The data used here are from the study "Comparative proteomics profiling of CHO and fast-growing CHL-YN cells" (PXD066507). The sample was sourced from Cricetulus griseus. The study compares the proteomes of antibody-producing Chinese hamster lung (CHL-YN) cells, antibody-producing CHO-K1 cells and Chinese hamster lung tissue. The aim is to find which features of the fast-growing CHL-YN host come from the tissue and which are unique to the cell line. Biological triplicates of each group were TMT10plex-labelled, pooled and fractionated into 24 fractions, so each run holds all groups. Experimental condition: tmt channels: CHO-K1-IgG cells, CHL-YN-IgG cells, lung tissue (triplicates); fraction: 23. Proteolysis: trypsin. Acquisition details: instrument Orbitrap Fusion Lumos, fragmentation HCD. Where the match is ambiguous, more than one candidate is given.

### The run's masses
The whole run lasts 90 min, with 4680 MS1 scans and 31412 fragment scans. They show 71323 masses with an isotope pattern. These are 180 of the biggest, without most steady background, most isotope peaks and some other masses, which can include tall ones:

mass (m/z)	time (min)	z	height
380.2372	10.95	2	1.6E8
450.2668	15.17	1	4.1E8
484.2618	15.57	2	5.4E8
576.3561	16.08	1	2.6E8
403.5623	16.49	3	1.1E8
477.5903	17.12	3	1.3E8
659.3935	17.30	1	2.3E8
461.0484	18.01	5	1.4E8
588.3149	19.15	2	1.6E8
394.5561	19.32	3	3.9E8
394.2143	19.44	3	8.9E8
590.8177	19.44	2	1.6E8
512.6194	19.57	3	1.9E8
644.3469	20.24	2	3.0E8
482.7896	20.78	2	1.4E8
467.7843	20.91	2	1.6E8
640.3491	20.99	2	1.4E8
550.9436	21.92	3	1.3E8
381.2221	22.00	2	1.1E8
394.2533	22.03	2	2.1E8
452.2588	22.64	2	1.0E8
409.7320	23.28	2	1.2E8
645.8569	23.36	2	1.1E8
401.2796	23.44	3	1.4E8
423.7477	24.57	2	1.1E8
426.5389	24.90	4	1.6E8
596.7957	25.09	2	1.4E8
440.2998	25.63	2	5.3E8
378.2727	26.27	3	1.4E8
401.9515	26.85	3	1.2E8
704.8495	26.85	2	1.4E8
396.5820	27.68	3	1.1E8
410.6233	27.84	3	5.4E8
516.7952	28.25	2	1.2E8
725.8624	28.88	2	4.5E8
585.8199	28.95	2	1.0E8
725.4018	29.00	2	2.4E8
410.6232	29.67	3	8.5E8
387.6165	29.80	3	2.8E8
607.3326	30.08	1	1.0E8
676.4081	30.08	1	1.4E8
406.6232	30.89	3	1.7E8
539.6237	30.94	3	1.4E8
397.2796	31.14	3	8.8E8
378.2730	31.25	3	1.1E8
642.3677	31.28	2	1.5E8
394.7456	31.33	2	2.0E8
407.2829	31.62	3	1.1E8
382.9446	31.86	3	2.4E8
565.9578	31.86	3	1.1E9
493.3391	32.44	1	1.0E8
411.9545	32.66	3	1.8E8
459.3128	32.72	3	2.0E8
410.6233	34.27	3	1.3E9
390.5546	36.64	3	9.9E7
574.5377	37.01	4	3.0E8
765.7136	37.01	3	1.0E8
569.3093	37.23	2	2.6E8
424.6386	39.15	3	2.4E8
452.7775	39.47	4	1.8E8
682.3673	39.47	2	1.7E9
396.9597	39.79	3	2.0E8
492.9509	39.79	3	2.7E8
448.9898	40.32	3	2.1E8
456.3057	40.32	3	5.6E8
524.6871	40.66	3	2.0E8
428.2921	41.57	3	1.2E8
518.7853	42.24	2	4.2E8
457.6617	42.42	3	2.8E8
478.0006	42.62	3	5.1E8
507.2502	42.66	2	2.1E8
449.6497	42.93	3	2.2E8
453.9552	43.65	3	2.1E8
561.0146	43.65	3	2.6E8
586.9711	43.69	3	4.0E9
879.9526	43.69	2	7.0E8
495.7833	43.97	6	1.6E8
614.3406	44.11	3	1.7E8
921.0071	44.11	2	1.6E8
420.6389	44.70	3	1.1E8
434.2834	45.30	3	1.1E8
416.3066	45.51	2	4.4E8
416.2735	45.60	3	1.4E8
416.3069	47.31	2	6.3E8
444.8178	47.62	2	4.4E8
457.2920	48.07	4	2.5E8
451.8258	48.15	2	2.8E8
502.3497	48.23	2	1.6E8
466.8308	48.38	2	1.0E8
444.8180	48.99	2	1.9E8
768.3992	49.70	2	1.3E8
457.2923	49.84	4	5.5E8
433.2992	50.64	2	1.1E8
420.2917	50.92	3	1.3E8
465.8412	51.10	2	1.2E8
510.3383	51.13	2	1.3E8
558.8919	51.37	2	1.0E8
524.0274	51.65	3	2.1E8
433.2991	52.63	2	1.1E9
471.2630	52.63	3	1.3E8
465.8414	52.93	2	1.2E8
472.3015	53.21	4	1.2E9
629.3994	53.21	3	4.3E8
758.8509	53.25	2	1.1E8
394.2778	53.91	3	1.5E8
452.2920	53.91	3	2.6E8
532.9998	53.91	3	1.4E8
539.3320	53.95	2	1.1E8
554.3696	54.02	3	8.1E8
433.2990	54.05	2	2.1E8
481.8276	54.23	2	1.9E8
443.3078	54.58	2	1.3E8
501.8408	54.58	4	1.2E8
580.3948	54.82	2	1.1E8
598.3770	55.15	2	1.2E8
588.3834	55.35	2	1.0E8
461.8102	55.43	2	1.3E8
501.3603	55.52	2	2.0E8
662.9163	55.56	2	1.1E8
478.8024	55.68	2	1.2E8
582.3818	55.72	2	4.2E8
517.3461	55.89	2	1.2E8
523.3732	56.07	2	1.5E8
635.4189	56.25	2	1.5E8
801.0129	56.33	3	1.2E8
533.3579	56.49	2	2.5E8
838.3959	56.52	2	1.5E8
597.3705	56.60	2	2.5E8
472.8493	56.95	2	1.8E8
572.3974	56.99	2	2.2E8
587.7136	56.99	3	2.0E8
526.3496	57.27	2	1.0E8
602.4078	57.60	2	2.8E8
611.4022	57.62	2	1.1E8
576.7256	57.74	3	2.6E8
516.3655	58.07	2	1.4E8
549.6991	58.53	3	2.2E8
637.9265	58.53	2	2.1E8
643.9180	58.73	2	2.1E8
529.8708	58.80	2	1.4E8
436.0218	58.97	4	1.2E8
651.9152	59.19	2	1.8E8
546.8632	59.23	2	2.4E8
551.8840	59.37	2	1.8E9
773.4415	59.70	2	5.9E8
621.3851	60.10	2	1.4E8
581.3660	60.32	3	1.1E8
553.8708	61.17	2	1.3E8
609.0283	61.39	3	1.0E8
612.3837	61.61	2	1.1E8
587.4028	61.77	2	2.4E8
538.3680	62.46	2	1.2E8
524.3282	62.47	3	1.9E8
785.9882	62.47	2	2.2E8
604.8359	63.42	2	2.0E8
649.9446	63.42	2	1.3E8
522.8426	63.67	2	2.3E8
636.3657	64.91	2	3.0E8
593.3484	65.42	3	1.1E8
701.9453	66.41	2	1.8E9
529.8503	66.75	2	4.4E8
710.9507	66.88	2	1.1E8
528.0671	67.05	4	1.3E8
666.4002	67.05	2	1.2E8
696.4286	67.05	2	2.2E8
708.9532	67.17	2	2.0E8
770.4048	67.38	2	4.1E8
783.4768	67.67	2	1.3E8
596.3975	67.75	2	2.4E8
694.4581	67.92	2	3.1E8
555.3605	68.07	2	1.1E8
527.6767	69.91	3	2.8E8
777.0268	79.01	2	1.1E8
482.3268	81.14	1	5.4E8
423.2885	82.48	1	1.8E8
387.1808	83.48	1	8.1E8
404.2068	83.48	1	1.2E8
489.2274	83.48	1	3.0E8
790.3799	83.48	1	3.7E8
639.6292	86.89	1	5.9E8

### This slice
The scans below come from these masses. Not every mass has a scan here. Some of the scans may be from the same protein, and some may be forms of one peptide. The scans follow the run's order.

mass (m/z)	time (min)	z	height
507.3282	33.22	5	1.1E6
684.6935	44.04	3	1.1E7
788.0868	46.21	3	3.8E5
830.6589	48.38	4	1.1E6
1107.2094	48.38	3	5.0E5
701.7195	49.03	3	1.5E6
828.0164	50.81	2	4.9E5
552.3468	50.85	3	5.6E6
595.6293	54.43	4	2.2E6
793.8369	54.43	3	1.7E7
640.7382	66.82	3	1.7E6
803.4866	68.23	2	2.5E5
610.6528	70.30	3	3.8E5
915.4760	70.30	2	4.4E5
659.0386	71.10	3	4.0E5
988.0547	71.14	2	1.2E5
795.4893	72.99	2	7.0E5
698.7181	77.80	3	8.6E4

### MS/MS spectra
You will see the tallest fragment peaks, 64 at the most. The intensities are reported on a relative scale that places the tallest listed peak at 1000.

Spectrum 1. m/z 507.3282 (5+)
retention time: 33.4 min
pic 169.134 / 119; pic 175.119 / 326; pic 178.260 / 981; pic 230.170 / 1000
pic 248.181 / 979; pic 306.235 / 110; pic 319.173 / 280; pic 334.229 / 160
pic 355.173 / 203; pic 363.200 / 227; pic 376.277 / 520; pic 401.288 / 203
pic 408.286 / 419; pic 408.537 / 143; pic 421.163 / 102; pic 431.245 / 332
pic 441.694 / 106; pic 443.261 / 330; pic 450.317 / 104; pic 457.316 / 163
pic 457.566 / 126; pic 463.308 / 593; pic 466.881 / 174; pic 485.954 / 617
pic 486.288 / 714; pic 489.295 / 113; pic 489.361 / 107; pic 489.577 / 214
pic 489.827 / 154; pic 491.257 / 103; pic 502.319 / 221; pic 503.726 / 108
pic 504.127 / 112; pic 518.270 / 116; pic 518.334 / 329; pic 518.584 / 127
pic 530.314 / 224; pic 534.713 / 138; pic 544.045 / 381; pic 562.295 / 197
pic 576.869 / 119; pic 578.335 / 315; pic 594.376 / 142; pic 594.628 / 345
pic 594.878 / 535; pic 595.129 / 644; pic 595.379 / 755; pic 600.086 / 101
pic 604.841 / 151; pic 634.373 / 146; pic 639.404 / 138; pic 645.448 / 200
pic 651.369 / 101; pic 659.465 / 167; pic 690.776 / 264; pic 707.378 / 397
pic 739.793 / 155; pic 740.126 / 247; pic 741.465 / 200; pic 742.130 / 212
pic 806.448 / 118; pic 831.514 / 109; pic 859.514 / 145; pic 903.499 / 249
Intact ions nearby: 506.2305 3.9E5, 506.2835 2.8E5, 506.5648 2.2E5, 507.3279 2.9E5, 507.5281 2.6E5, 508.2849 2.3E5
Interpreted peaks:
376.277 y1 +K[TMT6plex]
463.308 y2 +S
578.335 y3 +D
707.378 y4 +E
806.448 y5 +V
903.499 y6 +P
530.314 y11^3+
544.045 b7^3+
690.776 b11^3+
503.726 parent-H2O^5+
230.170 whole tag
Proposed peptides: {"[TMT6plex]-K[TMT6plex]K[TMT6plex]GAVTK[TMT6plex]PVEDSK[TMT6plex]": 0.99}
Protein: NADH dehydrogenase [ubiquinone] flavoprotein 3, mitochondrial (Ndufv3, G3HLE5)

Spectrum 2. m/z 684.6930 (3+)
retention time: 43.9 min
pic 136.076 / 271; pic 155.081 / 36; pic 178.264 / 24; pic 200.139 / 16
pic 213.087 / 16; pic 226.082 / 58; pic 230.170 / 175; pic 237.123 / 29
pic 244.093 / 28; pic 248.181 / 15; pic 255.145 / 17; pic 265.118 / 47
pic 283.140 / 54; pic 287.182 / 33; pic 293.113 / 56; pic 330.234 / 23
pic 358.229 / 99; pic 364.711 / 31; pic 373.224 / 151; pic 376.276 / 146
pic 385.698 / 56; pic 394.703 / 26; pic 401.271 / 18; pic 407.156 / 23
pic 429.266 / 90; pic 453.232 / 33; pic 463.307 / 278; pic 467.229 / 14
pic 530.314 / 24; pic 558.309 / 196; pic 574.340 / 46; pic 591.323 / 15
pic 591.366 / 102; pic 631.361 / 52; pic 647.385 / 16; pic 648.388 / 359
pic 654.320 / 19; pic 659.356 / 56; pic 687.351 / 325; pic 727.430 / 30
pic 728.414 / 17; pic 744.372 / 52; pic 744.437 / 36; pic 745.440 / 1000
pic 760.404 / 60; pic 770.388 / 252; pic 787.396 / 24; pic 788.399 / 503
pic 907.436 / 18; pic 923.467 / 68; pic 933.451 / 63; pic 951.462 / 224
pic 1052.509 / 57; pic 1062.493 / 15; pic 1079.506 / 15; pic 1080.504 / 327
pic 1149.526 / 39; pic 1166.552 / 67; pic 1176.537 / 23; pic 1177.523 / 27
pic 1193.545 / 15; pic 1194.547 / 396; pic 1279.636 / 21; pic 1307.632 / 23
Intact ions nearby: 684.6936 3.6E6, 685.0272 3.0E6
Interpreted peaks:
376.276 y1 +K[TMT6plex]
463.307 y2 +S
591.366 y3 +Q
648.388 y4 +G
745.440 y5 +P
373.224 y5^2+
358.229 b1 +[TMT6plex]-Q
429.266 b2 +A
558.309 b3 +E
687.351 b4 +E
788.399 b5 +T
951.462 b6 +Y
1080.504 b7 +E
1194.547 b8 +N
1307.632 b9 +I
574.340 y3-NH3
287.182 y3-H2O^2+
631.361 y4-NH3
727.430 y5-H2O
728.414 y5-NH3
364.711 y5-NH3^2+
770.388 b5-H2O
933.451 b6-H2O
1062.493 b7-H2O
1176.537 b8-H2O
1177.523 b8-NH3
330.234 a1
401.271 a2
530.314 a3
659.356 a4
760.404 a5
923.467 a6
1052.509 a7
1166.552 a8
1279.636 a9
155.081 int. PG
226.082 int. EN-H2O
237.123 int. TY-CO
244.093 int. EN
265.118 int. TY
283.140 int. PGQ
293.113 int. YE
407.156 int. YEN
136.076 imm. Y
230.170 whole tag
Proposed peptides: {"[TMT6plex]-QAEETYENIPGQSK[TMT6plex]": 0.99}
Protein: Importin-5 (A0A8C2LJ38)

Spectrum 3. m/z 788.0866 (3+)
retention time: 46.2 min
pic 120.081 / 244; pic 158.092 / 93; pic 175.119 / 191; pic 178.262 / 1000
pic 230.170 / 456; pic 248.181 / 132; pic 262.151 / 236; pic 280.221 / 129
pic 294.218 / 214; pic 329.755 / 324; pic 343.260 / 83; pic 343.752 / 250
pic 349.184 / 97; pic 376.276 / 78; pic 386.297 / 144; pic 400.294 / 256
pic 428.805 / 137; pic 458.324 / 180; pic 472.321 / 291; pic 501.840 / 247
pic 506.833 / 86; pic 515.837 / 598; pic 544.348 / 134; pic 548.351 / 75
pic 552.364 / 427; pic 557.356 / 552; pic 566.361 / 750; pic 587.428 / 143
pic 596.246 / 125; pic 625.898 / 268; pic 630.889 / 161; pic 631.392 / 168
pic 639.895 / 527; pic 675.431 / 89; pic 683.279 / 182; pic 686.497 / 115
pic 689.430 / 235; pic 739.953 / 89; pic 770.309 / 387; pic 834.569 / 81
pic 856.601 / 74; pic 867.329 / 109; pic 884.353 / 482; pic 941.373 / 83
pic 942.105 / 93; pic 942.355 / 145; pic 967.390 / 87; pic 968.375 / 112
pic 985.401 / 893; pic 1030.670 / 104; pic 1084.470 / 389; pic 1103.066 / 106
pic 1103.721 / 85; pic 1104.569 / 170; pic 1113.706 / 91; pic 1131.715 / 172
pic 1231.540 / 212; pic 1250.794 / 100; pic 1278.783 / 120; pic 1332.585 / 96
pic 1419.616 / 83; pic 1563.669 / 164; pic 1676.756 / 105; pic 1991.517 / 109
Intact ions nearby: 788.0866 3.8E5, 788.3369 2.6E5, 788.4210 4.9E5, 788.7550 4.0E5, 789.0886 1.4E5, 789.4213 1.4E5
Interpreted peaks:
175.119 y1 +R
262.151 y2 +S
349.184 y3 +S
596.246 y5 +SC[Carbamidomethyl]
683.279 y6 +S
770.309 y7 +S
884.353 y8 +N
985.401 y9 +T
1084.470 y10 +V
1231.540 y11 +F
1332.585 y12 +T
1419.616 y13 +S
1563.669 y15 +GS
1676.756 y16 +L
587.428 b1 +[TMT6plex]-K[TMT6plex]
294.218 b1^2+
686.497 b2 +V
343.752 b2^2+
400.294 b3^2+ +L
856.601 b4 +G
428.805 b4^2+
472.321 b5^2+ +S
1030.670 b6 +S
515.837 b6^2+
1131.715 b7 +T
566.361 b7^2+
1278.783 b8 +F
639.895 b8^2+
689.430 b9^2+ +V
739.953 b10^2+ +T
158.092 y1-NH3
867.329 y8-NH3
967.390 y9-H2O
968.375 y9-NH3
506.833 b6-H2O^2+
1113.706 b7-H2O
557.356 b7-H2O^2+
630.889 b8-H2O^2+
1103.721 a7
1250.794 a8
120.081 imm. F
230.170 whole tag
631.392 b8-H2O^2+ isotope
Proposed peptides: {"[TMT6plex]-K[TMT6plex]VLGSSTFVTNSSSC[Carbamidomethyl]SSR": 0.99}
Protein: PCNA-associated factor (Pclaf, G3IFS3)

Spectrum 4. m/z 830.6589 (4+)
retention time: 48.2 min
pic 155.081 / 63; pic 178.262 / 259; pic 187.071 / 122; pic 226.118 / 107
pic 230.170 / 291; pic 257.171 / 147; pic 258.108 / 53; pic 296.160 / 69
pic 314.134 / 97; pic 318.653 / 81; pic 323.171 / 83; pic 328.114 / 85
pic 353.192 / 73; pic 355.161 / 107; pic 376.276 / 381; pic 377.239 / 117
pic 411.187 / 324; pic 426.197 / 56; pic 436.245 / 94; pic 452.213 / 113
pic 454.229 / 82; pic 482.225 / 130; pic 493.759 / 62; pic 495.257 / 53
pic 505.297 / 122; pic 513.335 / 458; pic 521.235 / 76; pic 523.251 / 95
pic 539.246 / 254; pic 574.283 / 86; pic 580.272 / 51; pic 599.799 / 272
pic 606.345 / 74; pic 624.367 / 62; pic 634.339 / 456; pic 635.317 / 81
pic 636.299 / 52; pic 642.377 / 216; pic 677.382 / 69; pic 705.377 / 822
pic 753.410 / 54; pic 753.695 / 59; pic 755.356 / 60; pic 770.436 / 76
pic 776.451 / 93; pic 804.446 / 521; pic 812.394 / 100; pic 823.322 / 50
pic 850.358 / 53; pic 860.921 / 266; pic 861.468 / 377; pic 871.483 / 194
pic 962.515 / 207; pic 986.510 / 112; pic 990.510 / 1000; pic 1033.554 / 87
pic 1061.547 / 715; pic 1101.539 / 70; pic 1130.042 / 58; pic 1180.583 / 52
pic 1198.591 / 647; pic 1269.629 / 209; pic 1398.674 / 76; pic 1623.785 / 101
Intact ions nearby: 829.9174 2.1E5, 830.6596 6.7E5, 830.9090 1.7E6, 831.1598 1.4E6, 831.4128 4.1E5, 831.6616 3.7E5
Interpreted peaks:
376.276 y1 +K[TMT6plex]
513.335 y2 +H
257.171 y2^2+
642.377 y3 +E
770.436 y4 +Q
871.483 y5 +T
436.245 y5^2+
986.510 y6 +D
493.759 y6^2+
1101.539 y7 +D
1198.591 y8 +P
599.799 y8^2+
1269.629 y9 +A
635.317 y9^2+
1398.674 y10 +E
1623.785 y12 +PQ
812.394 y12^2+
860.921 y13^2+ +P
574.283 y13^3+
1130.042 y19^2+
753.695 y19^3+
377.239 b1 +[TMT6plex]-F
505.297 b2 +Q
634.339 b3 +E
705.377 b4 +A
804.446 b5 +V
861.468 b6 +G
990.510 b7 +E
1061.547 b8 +A
624.367 y3-H2O
753.410 y4-NH3
1180.583 y8-H2O
755.356 y11-NH3^2+
606.345 a3
677.382 a4
776.451 a5
962.515 a7
1033.554 a8
155.081 int. GP
187.071 int. GE
226.118 int. PQ
258.108 int. QE
296.160 int. PPT
314.134 int. PTD
323.171 int. PPQ
328.114 int. PDD
355.161 int. PQE
411.187 int. PPTD
426.197 int. PQEA
452.213 int. PPQE
482.225 int. PPTDA
523.251 int. PPQEA
539.246 int. PPTDAG
230.170 whole tag
Proposed peptides: {"[TMT6plex]-FQEAVGEAPPTDAGPPQEAPDDTQEHK[TMT6plex]": 0.99}
Protein: NADH dehydrogenase [ubiquinone] flavoprotein 3, mitochondrial (Ndufv3, G3HLE5)

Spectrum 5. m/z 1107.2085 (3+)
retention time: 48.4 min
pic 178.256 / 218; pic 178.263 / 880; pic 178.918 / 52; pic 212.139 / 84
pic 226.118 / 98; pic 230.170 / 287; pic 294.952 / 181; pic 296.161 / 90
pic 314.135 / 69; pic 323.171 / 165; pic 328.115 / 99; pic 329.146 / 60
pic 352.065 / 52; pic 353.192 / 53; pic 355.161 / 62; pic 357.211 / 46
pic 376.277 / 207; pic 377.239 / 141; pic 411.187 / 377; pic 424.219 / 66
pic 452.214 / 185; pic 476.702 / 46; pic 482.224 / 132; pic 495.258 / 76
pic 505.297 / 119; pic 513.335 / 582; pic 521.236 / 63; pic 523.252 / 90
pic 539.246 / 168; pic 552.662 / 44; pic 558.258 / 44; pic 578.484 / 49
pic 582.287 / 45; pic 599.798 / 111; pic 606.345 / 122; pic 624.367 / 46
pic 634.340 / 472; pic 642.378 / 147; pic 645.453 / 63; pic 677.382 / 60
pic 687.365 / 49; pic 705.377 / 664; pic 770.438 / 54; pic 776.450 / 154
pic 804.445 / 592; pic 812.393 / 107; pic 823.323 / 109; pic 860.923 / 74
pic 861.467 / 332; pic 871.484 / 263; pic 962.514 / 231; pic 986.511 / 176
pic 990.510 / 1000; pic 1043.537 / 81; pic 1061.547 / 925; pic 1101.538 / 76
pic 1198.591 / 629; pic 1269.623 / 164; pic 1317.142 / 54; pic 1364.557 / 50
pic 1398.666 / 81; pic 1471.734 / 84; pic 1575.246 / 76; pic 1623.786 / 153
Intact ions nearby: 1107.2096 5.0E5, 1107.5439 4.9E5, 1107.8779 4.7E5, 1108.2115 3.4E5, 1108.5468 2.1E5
Same neutral mass as scan 4, in a different charge state and at about the same time. Shared peaks include that scan's y7, y8, y8^2+, y9, y10, y12, y12^2+ and y13^2+.
Interpreted peaks:
376.277 y1 +K[TMT6plex]
513.335 y2 +H
642.378 y3 +E
770.438 y4 +Q
871.484 y5 +T
986.511 y6 +D
1101.538 y7 +D
1198.591 y8 +P
599.798 y8^2+
1269.623 y9 +A
1398.666 y10 +E
1623.786 y12 +PQ
812.393 y12^2+
860.923 y13^2+ +P
377.239 b1 +[TMT6plex]-F
505.297 b2 +Q
634.340 b3 +E
705.377 b4 +A
804.445 b5 +V
861.467 b6 +G
990.510 b7 +E
1061.547 b8 +A
1471.734 b12
624.367 y3-H2O
687.365 b4-H2O
1043.537 b8-H2O
606.345 a3
677.382 a4
776.450 a5
962.514 a7
226.118 int. PQ
296.161 int. PPT
314.135 int. PTD
323.171 int. PPQ
328.115 int. PDD
329.146 int. QEA
355.161 int. PQE
411.187 int. PPTD
452.214 int. PPQE
482.224 int. PPTDA
523.252 int. PPQEA
539.246 int. PPTDAG
230.170 whole tag
Proposed peptides: {"[TMT6plex]-FQEAVGEAPPTDAGPPQEAPDDTQEHK[TMT6plex]": 0.99}
Protein: NADH dehydrogenase [ubiquinone] flavoprotein 3, mitochondrial (Ndufv3, G3HLE5)

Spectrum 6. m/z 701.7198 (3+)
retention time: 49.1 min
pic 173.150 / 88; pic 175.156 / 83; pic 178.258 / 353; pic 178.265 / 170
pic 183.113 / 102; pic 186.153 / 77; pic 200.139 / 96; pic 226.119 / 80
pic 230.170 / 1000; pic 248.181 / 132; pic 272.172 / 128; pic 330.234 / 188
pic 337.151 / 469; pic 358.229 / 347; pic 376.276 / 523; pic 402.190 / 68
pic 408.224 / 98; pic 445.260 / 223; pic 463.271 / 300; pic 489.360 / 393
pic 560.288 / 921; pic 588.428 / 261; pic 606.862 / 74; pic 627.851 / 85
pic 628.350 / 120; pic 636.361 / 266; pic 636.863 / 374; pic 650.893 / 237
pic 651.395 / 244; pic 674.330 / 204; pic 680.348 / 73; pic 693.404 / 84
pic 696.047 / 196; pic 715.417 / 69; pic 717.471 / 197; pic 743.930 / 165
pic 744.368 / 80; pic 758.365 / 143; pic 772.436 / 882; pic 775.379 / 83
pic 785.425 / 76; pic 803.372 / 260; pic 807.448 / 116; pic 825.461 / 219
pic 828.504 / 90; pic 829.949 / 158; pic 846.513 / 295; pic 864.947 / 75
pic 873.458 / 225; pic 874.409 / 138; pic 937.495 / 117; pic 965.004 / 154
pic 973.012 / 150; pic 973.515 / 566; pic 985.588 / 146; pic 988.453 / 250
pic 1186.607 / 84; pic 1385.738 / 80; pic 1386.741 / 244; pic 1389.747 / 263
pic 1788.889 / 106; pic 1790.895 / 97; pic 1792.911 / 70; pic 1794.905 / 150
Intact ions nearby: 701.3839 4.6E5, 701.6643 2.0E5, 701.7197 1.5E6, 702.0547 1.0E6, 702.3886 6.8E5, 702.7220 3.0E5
Interpreted peaks:
376.276 y1 +K[TMT6plex]
489.360 y2 +L
588.428 y3 +V
717.471 y4 +E
846.513 y5 +E
650.893 y9^2+
715.417 y10^2+ +E
772.436 y11^2+ +N
829.949 y12^2+ +N[Deamidated]
873.458 y13^2+ +S
358.229 b1 +[TMT6plex]-Q
445.260 b2 +S
560.288 b3 +N[Deamidated]
674.330 b4 +N
803.372 b5 +E
874.409 b6 +A
988.453 b7 +N
758.365 b11^2+
828.504 y5-H2O
985.588 y6-NH3
606.862 y8-NH3^2+
864.947 y13-NH3^2+
330.234 a1
775.379 a5
696.047 parent-NH3^3+
230.170 whole tag
651.395 y9^2+ isotope
Proposed peptides: {"[TMT6plex]-QSN[Deamidated]NEANLREEVLK[TMT6plex]": 0.98}
Protein: Programmed cell death 6-interacting protein (Pdcd6ip, A0A9J7FXQ8)

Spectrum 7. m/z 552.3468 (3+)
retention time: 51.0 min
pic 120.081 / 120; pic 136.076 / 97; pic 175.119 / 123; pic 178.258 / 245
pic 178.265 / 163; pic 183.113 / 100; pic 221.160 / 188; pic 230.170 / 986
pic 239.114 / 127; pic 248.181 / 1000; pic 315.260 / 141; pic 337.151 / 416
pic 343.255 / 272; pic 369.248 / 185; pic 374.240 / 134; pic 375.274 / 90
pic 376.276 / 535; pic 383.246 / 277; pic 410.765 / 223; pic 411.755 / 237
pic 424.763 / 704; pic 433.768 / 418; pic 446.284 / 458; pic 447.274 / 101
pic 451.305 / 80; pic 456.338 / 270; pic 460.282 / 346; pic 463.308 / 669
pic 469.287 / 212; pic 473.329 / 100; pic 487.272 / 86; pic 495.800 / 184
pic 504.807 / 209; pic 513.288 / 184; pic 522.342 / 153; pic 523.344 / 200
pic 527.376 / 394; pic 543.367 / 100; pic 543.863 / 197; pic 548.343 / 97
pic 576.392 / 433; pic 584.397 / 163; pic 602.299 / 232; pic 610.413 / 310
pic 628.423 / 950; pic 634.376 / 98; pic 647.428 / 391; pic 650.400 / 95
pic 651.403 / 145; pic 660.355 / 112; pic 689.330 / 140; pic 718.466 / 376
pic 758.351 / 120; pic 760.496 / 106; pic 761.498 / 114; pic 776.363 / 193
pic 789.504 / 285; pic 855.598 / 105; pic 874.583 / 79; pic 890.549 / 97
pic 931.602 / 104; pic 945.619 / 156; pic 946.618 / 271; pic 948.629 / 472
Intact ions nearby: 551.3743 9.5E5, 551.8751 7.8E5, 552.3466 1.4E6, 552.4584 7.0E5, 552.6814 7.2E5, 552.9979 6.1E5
Interpreted peaks:
376.276 y1 +K[TMT6plex]
463.308 y2 +S
576.392 y3 +L
647.428 y4 +A
718.466 y5 +A
789.504 y6 +A
890.549 y7 +T
343.255 b1 +[TMT6plex]-L
456.338 b2 +L
527.376 b3 +A
628.423 b4 +T
383.246 b5^2+ +H
433.768 b6^2+ +T
469.287 b7^2+ +A
504.807 b8^2+ +A
446.284 y2-NH3
610.413 b4-H2O
374.240 b5-H2O^2+
424.763 b6-H2O^2+
460.282 b7-H2O^2+
495.800 b8-H2O^2+
315.260 a1
239.114 int. TH
230.170 whole tag
Proposed peptides: {"[TMT6plex]-LLATHTAAALSK[TMT6plex]": 0.99}
Protein: NADH dehydrogenase [ubiquinone] flavoprotein 3, mitochondrial (Ndufv3, G3HLE5)

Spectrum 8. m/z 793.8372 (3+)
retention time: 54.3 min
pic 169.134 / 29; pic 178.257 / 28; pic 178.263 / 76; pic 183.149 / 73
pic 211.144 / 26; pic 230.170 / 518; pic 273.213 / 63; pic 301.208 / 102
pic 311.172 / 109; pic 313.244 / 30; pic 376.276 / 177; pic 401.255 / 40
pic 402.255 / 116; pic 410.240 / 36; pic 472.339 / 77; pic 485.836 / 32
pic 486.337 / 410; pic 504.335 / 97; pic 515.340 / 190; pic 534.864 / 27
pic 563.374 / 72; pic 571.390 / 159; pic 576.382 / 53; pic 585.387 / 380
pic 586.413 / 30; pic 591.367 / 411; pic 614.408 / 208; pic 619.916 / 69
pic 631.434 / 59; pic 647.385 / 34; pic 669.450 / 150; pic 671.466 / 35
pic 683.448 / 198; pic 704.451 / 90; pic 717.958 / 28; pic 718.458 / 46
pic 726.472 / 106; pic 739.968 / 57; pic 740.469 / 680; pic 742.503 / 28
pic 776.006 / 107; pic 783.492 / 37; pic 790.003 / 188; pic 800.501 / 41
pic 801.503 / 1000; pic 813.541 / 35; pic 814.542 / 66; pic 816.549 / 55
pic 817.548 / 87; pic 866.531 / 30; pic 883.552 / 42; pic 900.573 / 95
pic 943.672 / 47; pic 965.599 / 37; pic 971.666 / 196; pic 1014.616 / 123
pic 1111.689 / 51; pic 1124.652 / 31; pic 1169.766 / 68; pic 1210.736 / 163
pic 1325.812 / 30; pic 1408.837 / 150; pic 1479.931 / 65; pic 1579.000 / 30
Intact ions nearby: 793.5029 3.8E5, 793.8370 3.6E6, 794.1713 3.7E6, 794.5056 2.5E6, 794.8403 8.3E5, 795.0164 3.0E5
Interpreted peaks:
376.276 y1 +K[TMT6plex]
504.335 y2 +Q
591.367 y3 +S
704.451 y4 +I
801.503 y5 +P
401.255 y5^2+
900.573 y6 +V
1014.616 y7 +N
1210.736 y9 +PV
1408.837 y11 +PT
883.552 y12^2+ +K[TMT6plex]
301.208 b1 +[TMT6plex]-A
402.255 b2 +T
515.340 b3 +L
614.408 b4 +V
971.666 b5 +K[TMT6plex]
486.337 b5^2+
534.864 b6^2+ +P
1169.766 b7 +T
585.387 b7^2+
683.448 b9^2+ +PV
1479.931 b10 +N
740.469 b10^2+
1579.000 b11 +V
790.003 b11^2+
783.492 y5-H2O
647.385 y10-H2O^2+
576.382 b7-H2O^2+
273.213 a1
586.413 a4
943.672 a5
183.149 int. PI-CO
211.144 int. PI
311.172 int. PVN
410.240 int. PVNV
671.466 int. TLVK[TMT6plex]
230.170 whole tag
Proposed peptides: {"[TMT6plex]-ATLVK[TMT6plex]PTPVNVPISQK[TMT6plex]": 0.99}
Protein: Programmed cell death 6-interacting protein (Pdcd6ip, A0A9J7FXQ8)

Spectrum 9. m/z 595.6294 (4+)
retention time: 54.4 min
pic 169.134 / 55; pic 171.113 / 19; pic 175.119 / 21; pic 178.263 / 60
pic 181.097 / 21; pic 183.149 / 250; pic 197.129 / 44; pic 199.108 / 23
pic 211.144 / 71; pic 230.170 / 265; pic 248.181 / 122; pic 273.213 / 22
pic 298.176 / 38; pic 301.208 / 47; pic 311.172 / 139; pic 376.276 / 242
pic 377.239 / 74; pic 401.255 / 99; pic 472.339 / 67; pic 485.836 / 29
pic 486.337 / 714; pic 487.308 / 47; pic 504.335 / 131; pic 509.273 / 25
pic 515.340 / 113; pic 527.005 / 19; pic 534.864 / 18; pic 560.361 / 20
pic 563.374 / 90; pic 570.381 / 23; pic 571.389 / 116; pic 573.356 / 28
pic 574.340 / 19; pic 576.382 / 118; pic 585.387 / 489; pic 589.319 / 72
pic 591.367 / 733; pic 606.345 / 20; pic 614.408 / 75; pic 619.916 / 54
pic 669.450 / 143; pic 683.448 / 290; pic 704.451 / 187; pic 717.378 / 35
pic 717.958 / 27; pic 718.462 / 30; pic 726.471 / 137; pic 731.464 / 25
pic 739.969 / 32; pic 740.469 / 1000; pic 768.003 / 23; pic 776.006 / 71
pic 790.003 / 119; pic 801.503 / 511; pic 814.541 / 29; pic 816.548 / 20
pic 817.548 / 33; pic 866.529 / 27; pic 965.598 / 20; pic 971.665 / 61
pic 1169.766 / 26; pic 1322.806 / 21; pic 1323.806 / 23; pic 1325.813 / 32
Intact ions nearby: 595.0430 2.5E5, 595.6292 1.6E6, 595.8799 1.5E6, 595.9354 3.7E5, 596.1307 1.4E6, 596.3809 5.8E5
Same neutral mass as scan 8, in a different charge state and at about the same time. The peaks in common include scan 8's b10^2+, b11^2+, y1, y2, y3, y4, y5 and y5^2+.
Interpreted peaks:
376.276 y1 +K[TMT6plex]
504.335 y2 +Q
591.367 y3 +S
704.451 y4 +I
801.503 y5 +P
401.255 y5^2+
301.208 b1 +[TMT6plex]-A
515.340 b3 +TL
614.408 b4 +V
971.665 b5 +K[TMT6plex]
486.337 b5^2+
534.864 b6^2+ +P
1169.766 b7 +T
585.387 b7^2+
683.448 b9^2+ +PV
740.469 b10^2+ +N
790.003 b11^2+ +V
487.308 y2-NH3
573.356 y3-H2O
574.340 y3-NH3
576.382 b7-H2O^2+
731.464 b10-H2O^2+
273.213 a1
169.134 int. PV-CO
171.113 int. PT-CO
181.097 int. PT-H2O
183.149 int. PI-CO
197.129 int. PV
199.108 int. PT
211.144 int. PI
298.176 int. TPV
311.172 int. PVN
509.273 int. PTPVN
230.170 whole tag
Proposed peptides: {"[TMT6plex]-ATLVK[TMT6plex]PTPVNVPISQK[TMT6plex]": 0.99}
Protein: Programmed cell death 6-interacting protein (Pdcd6ip, A0A9J7FXQ8)

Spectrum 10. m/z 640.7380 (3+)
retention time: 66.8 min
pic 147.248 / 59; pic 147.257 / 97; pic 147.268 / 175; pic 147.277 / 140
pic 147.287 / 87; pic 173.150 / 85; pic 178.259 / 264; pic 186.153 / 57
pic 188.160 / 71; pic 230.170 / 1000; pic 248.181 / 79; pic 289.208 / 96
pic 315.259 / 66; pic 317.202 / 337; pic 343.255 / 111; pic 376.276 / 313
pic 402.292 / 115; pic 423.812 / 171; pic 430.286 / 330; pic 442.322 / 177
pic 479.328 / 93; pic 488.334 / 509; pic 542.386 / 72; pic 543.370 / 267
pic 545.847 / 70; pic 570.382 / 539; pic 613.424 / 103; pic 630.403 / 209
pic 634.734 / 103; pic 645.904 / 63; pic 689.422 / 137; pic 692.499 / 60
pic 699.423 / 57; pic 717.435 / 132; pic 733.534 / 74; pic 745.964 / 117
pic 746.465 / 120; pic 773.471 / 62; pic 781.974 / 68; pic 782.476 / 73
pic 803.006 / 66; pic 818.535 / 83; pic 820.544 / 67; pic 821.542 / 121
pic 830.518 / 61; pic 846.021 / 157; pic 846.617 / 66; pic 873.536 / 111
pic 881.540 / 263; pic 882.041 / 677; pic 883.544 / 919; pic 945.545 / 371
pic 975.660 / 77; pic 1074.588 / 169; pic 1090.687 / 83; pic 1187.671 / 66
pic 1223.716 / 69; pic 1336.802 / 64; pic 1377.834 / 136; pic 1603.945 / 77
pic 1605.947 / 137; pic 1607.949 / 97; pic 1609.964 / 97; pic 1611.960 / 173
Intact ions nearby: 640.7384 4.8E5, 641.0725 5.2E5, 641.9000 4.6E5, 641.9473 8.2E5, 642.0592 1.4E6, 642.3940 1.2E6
Interpreted peaks:
376.276 y1 +K[TMT6plex]
733.534 y2 +K[TMT6plex]
846.617 y3 +L
423.812 y3^2+
975.660 y4 +E
488.334 y4^2+
1090.687 y5 +D
545.847 y5^2+
645.904 y7^2+ +SL
1377.834 y8 +S
689.422 y8^2+
745.964 y9^2+ +L
317.202 b1 +[TMT6plex]-S
430.286 b2 +L
543.370 b3 +L
630.403 b4 +S
717.435 b5 +S
830.518 b6 +L
945.545 b7 +D
1074.588 b8 +E
1187.671 b9 +L
479.328 y4-H2O^2+
699.423 b5-H2O
289.208 a1
402.292 a2
634.734 parent-H2O^3+
230.170 whole tag
746.465 y9^2+ isotope
Proposed peptides: {"[TMT6plex]-SLLSSLDELK[TMT6plex]K[TMT6plex]": 0.99}
Protein: Programmed cell death 6-interacting protein (Pdcd6ip, A0A9J7FXQ8)

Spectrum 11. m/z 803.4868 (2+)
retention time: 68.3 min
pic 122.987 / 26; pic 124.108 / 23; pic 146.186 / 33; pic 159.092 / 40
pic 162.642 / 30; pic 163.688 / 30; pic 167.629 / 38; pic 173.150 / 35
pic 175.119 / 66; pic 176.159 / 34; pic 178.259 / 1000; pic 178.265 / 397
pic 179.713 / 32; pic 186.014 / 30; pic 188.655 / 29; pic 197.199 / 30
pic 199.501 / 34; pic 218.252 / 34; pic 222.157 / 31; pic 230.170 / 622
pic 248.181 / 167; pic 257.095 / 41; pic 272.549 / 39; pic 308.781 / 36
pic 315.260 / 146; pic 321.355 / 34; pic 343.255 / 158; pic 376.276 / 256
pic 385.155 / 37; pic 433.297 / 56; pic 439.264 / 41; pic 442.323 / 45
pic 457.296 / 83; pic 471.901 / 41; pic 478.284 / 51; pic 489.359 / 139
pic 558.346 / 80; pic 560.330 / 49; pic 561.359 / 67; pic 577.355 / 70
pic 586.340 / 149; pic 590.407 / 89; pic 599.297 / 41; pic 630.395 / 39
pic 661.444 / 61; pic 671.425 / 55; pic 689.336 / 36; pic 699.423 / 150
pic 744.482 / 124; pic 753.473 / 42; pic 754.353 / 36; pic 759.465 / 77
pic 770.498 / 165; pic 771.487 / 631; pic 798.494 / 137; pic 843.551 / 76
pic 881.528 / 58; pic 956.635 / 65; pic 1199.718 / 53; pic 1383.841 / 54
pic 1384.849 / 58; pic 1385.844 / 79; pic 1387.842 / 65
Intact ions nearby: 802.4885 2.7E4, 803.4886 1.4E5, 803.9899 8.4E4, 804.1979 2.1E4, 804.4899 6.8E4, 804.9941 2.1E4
Interpreted peaks:
376.276 y1 +K[TMT6plex]
489.359 y2 +L
590.407 y3 +T
661.444 y4 +A
343.255 b1 +[TMT6plex]-I
457.296 b2 +N
586.340 b3 +E
699.423 b4 +L
798.494 b5 +V
744.482 y5-CH4SO
843.551 y6-CH4SO
956.635 y7-CH4SO
1199.718 y9-CH4SO
881.528 b6-CH4SO
315.260 a1
558.346 a3
671.425 a4
770.498 a5
771.487 parent-CH4SO^2+
230.170 whole tag
Proposed peptides: {"[TMT6plex]-INELVM[Oxidation]ATLK[TMT6plex]": 0.99}
Protein: Ubiquinol-cytochrome-c reductase complex assembly factor 3 (LOC100751590, G3I061)

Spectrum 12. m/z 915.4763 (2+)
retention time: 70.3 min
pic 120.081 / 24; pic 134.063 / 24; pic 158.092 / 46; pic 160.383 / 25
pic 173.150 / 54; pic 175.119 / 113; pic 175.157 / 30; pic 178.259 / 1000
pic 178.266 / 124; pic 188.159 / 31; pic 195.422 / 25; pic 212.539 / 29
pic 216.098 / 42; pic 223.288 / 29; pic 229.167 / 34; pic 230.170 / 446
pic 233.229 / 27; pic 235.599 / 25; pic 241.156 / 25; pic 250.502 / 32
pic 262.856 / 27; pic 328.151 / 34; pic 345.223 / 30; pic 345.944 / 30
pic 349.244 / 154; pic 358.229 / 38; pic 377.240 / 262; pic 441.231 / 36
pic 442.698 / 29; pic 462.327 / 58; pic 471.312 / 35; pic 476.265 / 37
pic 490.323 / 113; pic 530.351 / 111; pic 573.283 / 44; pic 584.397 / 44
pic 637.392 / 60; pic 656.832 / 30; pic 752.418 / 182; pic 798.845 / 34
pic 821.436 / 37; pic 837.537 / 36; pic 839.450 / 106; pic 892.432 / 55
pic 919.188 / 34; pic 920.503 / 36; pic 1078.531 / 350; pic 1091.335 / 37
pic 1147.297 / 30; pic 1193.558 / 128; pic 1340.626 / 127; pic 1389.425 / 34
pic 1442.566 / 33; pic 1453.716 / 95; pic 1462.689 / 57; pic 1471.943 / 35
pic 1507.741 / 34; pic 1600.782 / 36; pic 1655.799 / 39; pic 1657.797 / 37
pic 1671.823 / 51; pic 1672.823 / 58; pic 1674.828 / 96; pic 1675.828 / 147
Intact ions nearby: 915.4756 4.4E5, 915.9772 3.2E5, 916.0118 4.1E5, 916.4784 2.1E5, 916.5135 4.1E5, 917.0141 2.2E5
Interpreted peaks:
175.119 y1 +R
345.223 y3 +GL
476.265 y4 +M
892.432 y8
1078.531 y10 +SV
1193.558 y11 +D
1340.626 y12 +F
1453.716 y13 +L
377.240 b1 +[TMT6plex]-F
490.323 b2 +L
637.392 b3 +F
752.418 b4 +D
839.450 b5 +S
158.092 y1-NH3
573.283 y5-NH3
821.436 b5-H2O
920.503 b6-H2O
349.244 a1
462.327 a2
120.081 imm. F
230.170 whole tag
Proposed peptides: {"[TMT6plex]-FLFDSVSSQNMGLR": 0.99}
Protein: Importin-5 (A0A8C2LJ38)

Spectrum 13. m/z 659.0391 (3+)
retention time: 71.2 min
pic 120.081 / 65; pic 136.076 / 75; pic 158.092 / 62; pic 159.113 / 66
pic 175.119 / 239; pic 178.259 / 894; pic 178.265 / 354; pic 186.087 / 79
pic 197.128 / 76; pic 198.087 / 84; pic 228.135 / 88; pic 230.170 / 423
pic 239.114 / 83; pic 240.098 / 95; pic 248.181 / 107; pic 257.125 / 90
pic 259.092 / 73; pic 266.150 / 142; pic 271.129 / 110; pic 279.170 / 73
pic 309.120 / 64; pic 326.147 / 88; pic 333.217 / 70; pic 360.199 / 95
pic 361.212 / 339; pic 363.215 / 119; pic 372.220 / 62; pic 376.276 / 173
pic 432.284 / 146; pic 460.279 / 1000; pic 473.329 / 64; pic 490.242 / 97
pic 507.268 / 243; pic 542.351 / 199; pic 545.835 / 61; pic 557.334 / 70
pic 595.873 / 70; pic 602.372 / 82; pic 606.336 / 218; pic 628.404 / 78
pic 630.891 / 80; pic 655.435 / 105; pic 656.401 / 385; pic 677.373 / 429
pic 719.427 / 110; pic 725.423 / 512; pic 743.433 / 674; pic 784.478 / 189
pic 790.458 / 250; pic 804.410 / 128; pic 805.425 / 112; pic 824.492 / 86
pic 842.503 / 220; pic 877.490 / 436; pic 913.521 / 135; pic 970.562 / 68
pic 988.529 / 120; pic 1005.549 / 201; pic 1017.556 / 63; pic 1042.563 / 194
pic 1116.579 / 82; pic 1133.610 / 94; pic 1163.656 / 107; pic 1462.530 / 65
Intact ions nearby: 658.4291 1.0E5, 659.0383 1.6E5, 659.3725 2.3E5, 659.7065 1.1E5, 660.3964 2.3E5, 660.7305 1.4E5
Interpreted peaks:
175.119 y1 +R
360.199 y3 +GQ
507.268 y4 +F
606.336 y5 +V
677.373 y6 +A
790.458 y7 +L
877.490 y8 +S
1005.549 y9 +Q
1133.610 y10 +Q
361.212 b1 +[TMT6plex]-M
460.279 b2 +V
557.334 b3 +P
656.401 b4 +V
743.433 b5 +S
842.503 b6 +V
970.562 b7 +Q
158.092 y1-NH3
490.242 y4-NH3
988.529 y9-NH3
1116.579 y10-NH3
725.423 b5-H2O
824.492 b6-H2O
333.217 a1
432.284 a2
628.404 a4
186.087 int. GQ
197.128 int. VP
228.135 int. VQ
257.125 int. QQ
120.081 imm. F
230.170 whole tag
Proposed peptides: {"[TMT6plex]-MVPVSVQQSLAVFGQR": 0.99}
Protein: Programmed cell death 6-interacting protein (Pdcd6ip, A0A9J7FXQ8)

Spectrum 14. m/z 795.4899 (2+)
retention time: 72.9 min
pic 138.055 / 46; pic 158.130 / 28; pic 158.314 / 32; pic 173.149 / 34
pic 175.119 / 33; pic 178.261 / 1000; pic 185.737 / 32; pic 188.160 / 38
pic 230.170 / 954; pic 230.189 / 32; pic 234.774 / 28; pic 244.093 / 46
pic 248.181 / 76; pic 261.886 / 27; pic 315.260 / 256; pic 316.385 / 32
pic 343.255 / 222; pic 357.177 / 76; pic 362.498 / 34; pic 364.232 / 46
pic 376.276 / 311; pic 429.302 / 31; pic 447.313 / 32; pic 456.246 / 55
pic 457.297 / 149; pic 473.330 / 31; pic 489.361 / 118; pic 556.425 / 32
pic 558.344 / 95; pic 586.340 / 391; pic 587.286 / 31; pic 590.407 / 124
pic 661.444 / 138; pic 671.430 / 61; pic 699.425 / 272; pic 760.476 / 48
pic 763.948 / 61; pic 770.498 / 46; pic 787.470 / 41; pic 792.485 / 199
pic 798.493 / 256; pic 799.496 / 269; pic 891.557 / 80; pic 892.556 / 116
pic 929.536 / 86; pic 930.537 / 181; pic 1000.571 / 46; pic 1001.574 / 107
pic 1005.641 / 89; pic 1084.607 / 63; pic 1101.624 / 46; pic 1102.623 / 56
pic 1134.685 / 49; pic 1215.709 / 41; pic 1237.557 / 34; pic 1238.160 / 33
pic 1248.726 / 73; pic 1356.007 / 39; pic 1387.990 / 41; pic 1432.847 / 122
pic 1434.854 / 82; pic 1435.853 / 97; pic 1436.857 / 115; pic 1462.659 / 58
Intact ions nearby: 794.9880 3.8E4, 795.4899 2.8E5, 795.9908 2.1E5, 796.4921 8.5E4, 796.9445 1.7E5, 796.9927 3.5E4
Compared with scan 11, the neutral mass is about 15.99 Da lighter. Shared peaks include that scan's b2, b3, b4, b5, y1, y2, y3 and y4.
Interpreted peaks:
376.276 y1 +K[TMT6plex]
489.361 y2 +L
590.407 y3 +T
661.444 y4 +A
792.485 y5 +M
891.557 y6 +V
343.255 b1 +[TMT6plex]-I
457.297 b2 +N
586.340 b3 +E
699.425 b4 +L
798.493 b5 +V
929.536 b6 +M
1000.571 b7 +A
1101.624 b8 +T
315.260 a1
429.302 a2
558.344 a3
671.430 a4
770.498 a5
357.177 int. NEL
456.246 int. NELV
230.170 whole tag
1102.623 b8 isotope
Proposed peptides: {"[TMT6plex]-INELVMATLK[TMT6plex]": 0.99}
Protein: Ubiquinol-cytochrome-c reductase complex assembly factor 3 (LOC100751590, G3I061)

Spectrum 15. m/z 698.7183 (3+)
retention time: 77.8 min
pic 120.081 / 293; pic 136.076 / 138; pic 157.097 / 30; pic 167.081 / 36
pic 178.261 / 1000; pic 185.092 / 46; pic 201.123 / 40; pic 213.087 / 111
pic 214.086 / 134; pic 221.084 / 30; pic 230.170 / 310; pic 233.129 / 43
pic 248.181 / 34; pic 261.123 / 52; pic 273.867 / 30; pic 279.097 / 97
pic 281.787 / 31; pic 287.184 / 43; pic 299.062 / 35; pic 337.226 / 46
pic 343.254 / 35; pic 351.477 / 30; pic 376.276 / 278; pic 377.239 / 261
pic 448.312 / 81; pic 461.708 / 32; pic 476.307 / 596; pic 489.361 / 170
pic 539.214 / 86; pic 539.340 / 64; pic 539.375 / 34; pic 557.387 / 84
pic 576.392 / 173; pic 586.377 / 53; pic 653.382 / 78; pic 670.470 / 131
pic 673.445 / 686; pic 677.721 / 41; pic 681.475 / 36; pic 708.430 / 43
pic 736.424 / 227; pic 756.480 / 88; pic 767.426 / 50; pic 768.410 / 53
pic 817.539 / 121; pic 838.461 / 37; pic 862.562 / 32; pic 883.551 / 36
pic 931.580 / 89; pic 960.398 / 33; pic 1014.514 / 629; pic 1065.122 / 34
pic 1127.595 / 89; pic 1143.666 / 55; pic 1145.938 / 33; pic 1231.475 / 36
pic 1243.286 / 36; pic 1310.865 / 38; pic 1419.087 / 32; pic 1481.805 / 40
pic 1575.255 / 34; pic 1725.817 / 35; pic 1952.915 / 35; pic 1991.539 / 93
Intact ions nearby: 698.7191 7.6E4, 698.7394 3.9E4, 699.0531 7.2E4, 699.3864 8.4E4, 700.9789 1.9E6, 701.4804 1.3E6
Interpreted peaks:
376.276 y1 +K[TMT6plex]
489.361 y2 +L
576.392 y3 +S
673.445 y4 +P
337.226 y4^2+
377.239 b1 +[TMT6plex]-F
476.307 b2 +V
736.424 b4 +PY
1014.514 b6 +YD
1127.595 b7 +L
756.480 y5-CH4SO
448.312 a2
708.430 a4
157.097 int. PS-CO
167.081 int. PS-H2O
185.092 int. PS
201.123 int. SL
233.129 int. PY-CO
261.123 int. PY
279.097 int. YD
539.214 int. PYYD
120.081 imm. F
136.076 imm. Y
230.170 whole tag
Proposed peptides: {"[TMT6plex]-FVPYYDLFM[Oxidation]PSLK[TMT6plex]": 0.80, "[TMT6plex]-FVPYYDIFM[Oxidation]PSLK[TMT6plex]": 0.15}
Protein: Importin-5 (A0A8C2LJ38)

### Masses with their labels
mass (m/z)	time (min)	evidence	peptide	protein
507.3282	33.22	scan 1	[TMT6plex]-K[TMT6plex]K[TMT6plex]GAVTK[TMT6plex]PVEDSK[TMT6plex]	Ndufv3
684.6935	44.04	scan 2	[TMT6plex]-QAEETYENIPGQSK[TMT6plex]	Importin-5 (A0A8C2LJ38)
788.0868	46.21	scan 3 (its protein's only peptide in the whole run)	[TMT6plex]-K[TMT6plex]VLGSSTFVTNSSSC[Carbamidomethyl]SSR	Pclaf (rests on one peptide)
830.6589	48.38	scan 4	[TMT6plex]-FQEAVGEAPPTDAGPPQEAPDDTQEHK[TMT6plex]	Ndufv3
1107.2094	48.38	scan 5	[TMT6plex]-FQEAVGEAPPTDAGPPQEAPDDTQEHK[TMT6plex]	Ndufv3
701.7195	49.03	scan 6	[TMT6plex]-QSN[Deamidated]NEANLREEVLK[TMT6plex]	Pdcd6ip
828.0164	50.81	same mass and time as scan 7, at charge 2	[TMT6plex]-LLATHTAAALSK[TMT6plex]	Ndufv3
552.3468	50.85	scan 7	[TMT6plex]-LLATHTAAALSK[TMT6plex]	Ndufv3
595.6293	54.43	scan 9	[TMT6plex]-ATLVK[TMT6plex]PTPVNVPISQK[TMT6plex]	Pdcd6ip
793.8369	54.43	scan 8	[TMT6plex]-ATLVK[TMT6plex]PTPVNVPISQK[TMT6plex]	Pdcd6ip
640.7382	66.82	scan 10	[TMT6plex]-SLLSSLDELK[TMT6plex]K[TMT6plex]	Pdcd6ip
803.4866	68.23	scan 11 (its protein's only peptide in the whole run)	[TMT6plex]-INELVM[Oxidation]ATLK[TMT6plex]	Ubiquinol-cytochrome-c reductase complex assembly factor 3 (G3I061) (rests on one peptide)
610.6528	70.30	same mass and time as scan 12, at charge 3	[TMT6plex]-FLFDSVSSQNMGLR	Importin-5 (A0A8C2LJ38)
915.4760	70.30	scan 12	[TMT6plex]-FLFDSVSSQNMGLR	Importin-5 (A0A8C2LJ38)
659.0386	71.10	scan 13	[TMT6plex]-MVPVSVQQSLAVFGQR	Pdcd6ip
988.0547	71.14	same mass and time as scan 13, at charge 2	[TMT6plex]-MVPVSVQQSLAVFGQR	Pdcd6ip
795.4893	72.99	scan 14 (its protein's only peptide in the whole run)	[TMT6plex]-INELVMATLK[TMT6plex]	Ubiquinol-cytochrome-c reductase complex assembly factor 3 (G3I061) (rests on one peptide)
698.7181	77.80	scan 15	[TMT6plex]-FVPYYDLFM[Oxidation]PSLK[TMT6plex] (I or L uncertain)	Importin-5 (A0A8C2LJ38)

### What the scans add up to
- Scans 1, 4, 5 and 7: 3 peptides of NADH dehydrogenase [ubiquinone] flavoprotein 3, mitochondrial (Ndufv3, G3HLE5). These scans cover residues 66-77, 227-239 and 398-424 of its 472 residues.
- Scans 2, 12 and 15: 3 peptides of Importin-5 (A0A8C2LJ38). These scans cover residues 28-41, 135-148 and 527-539 of its 1037 residues.
- Scans 6, 8, 9, 10 and 13: 4 peptides of Programmed cell death 6-interacting protein (Pdcd6ip, A0A9J7FXQ8). These scans cover residues 340-355, 363-378, 559-569 and 646-659 of its 872 residues.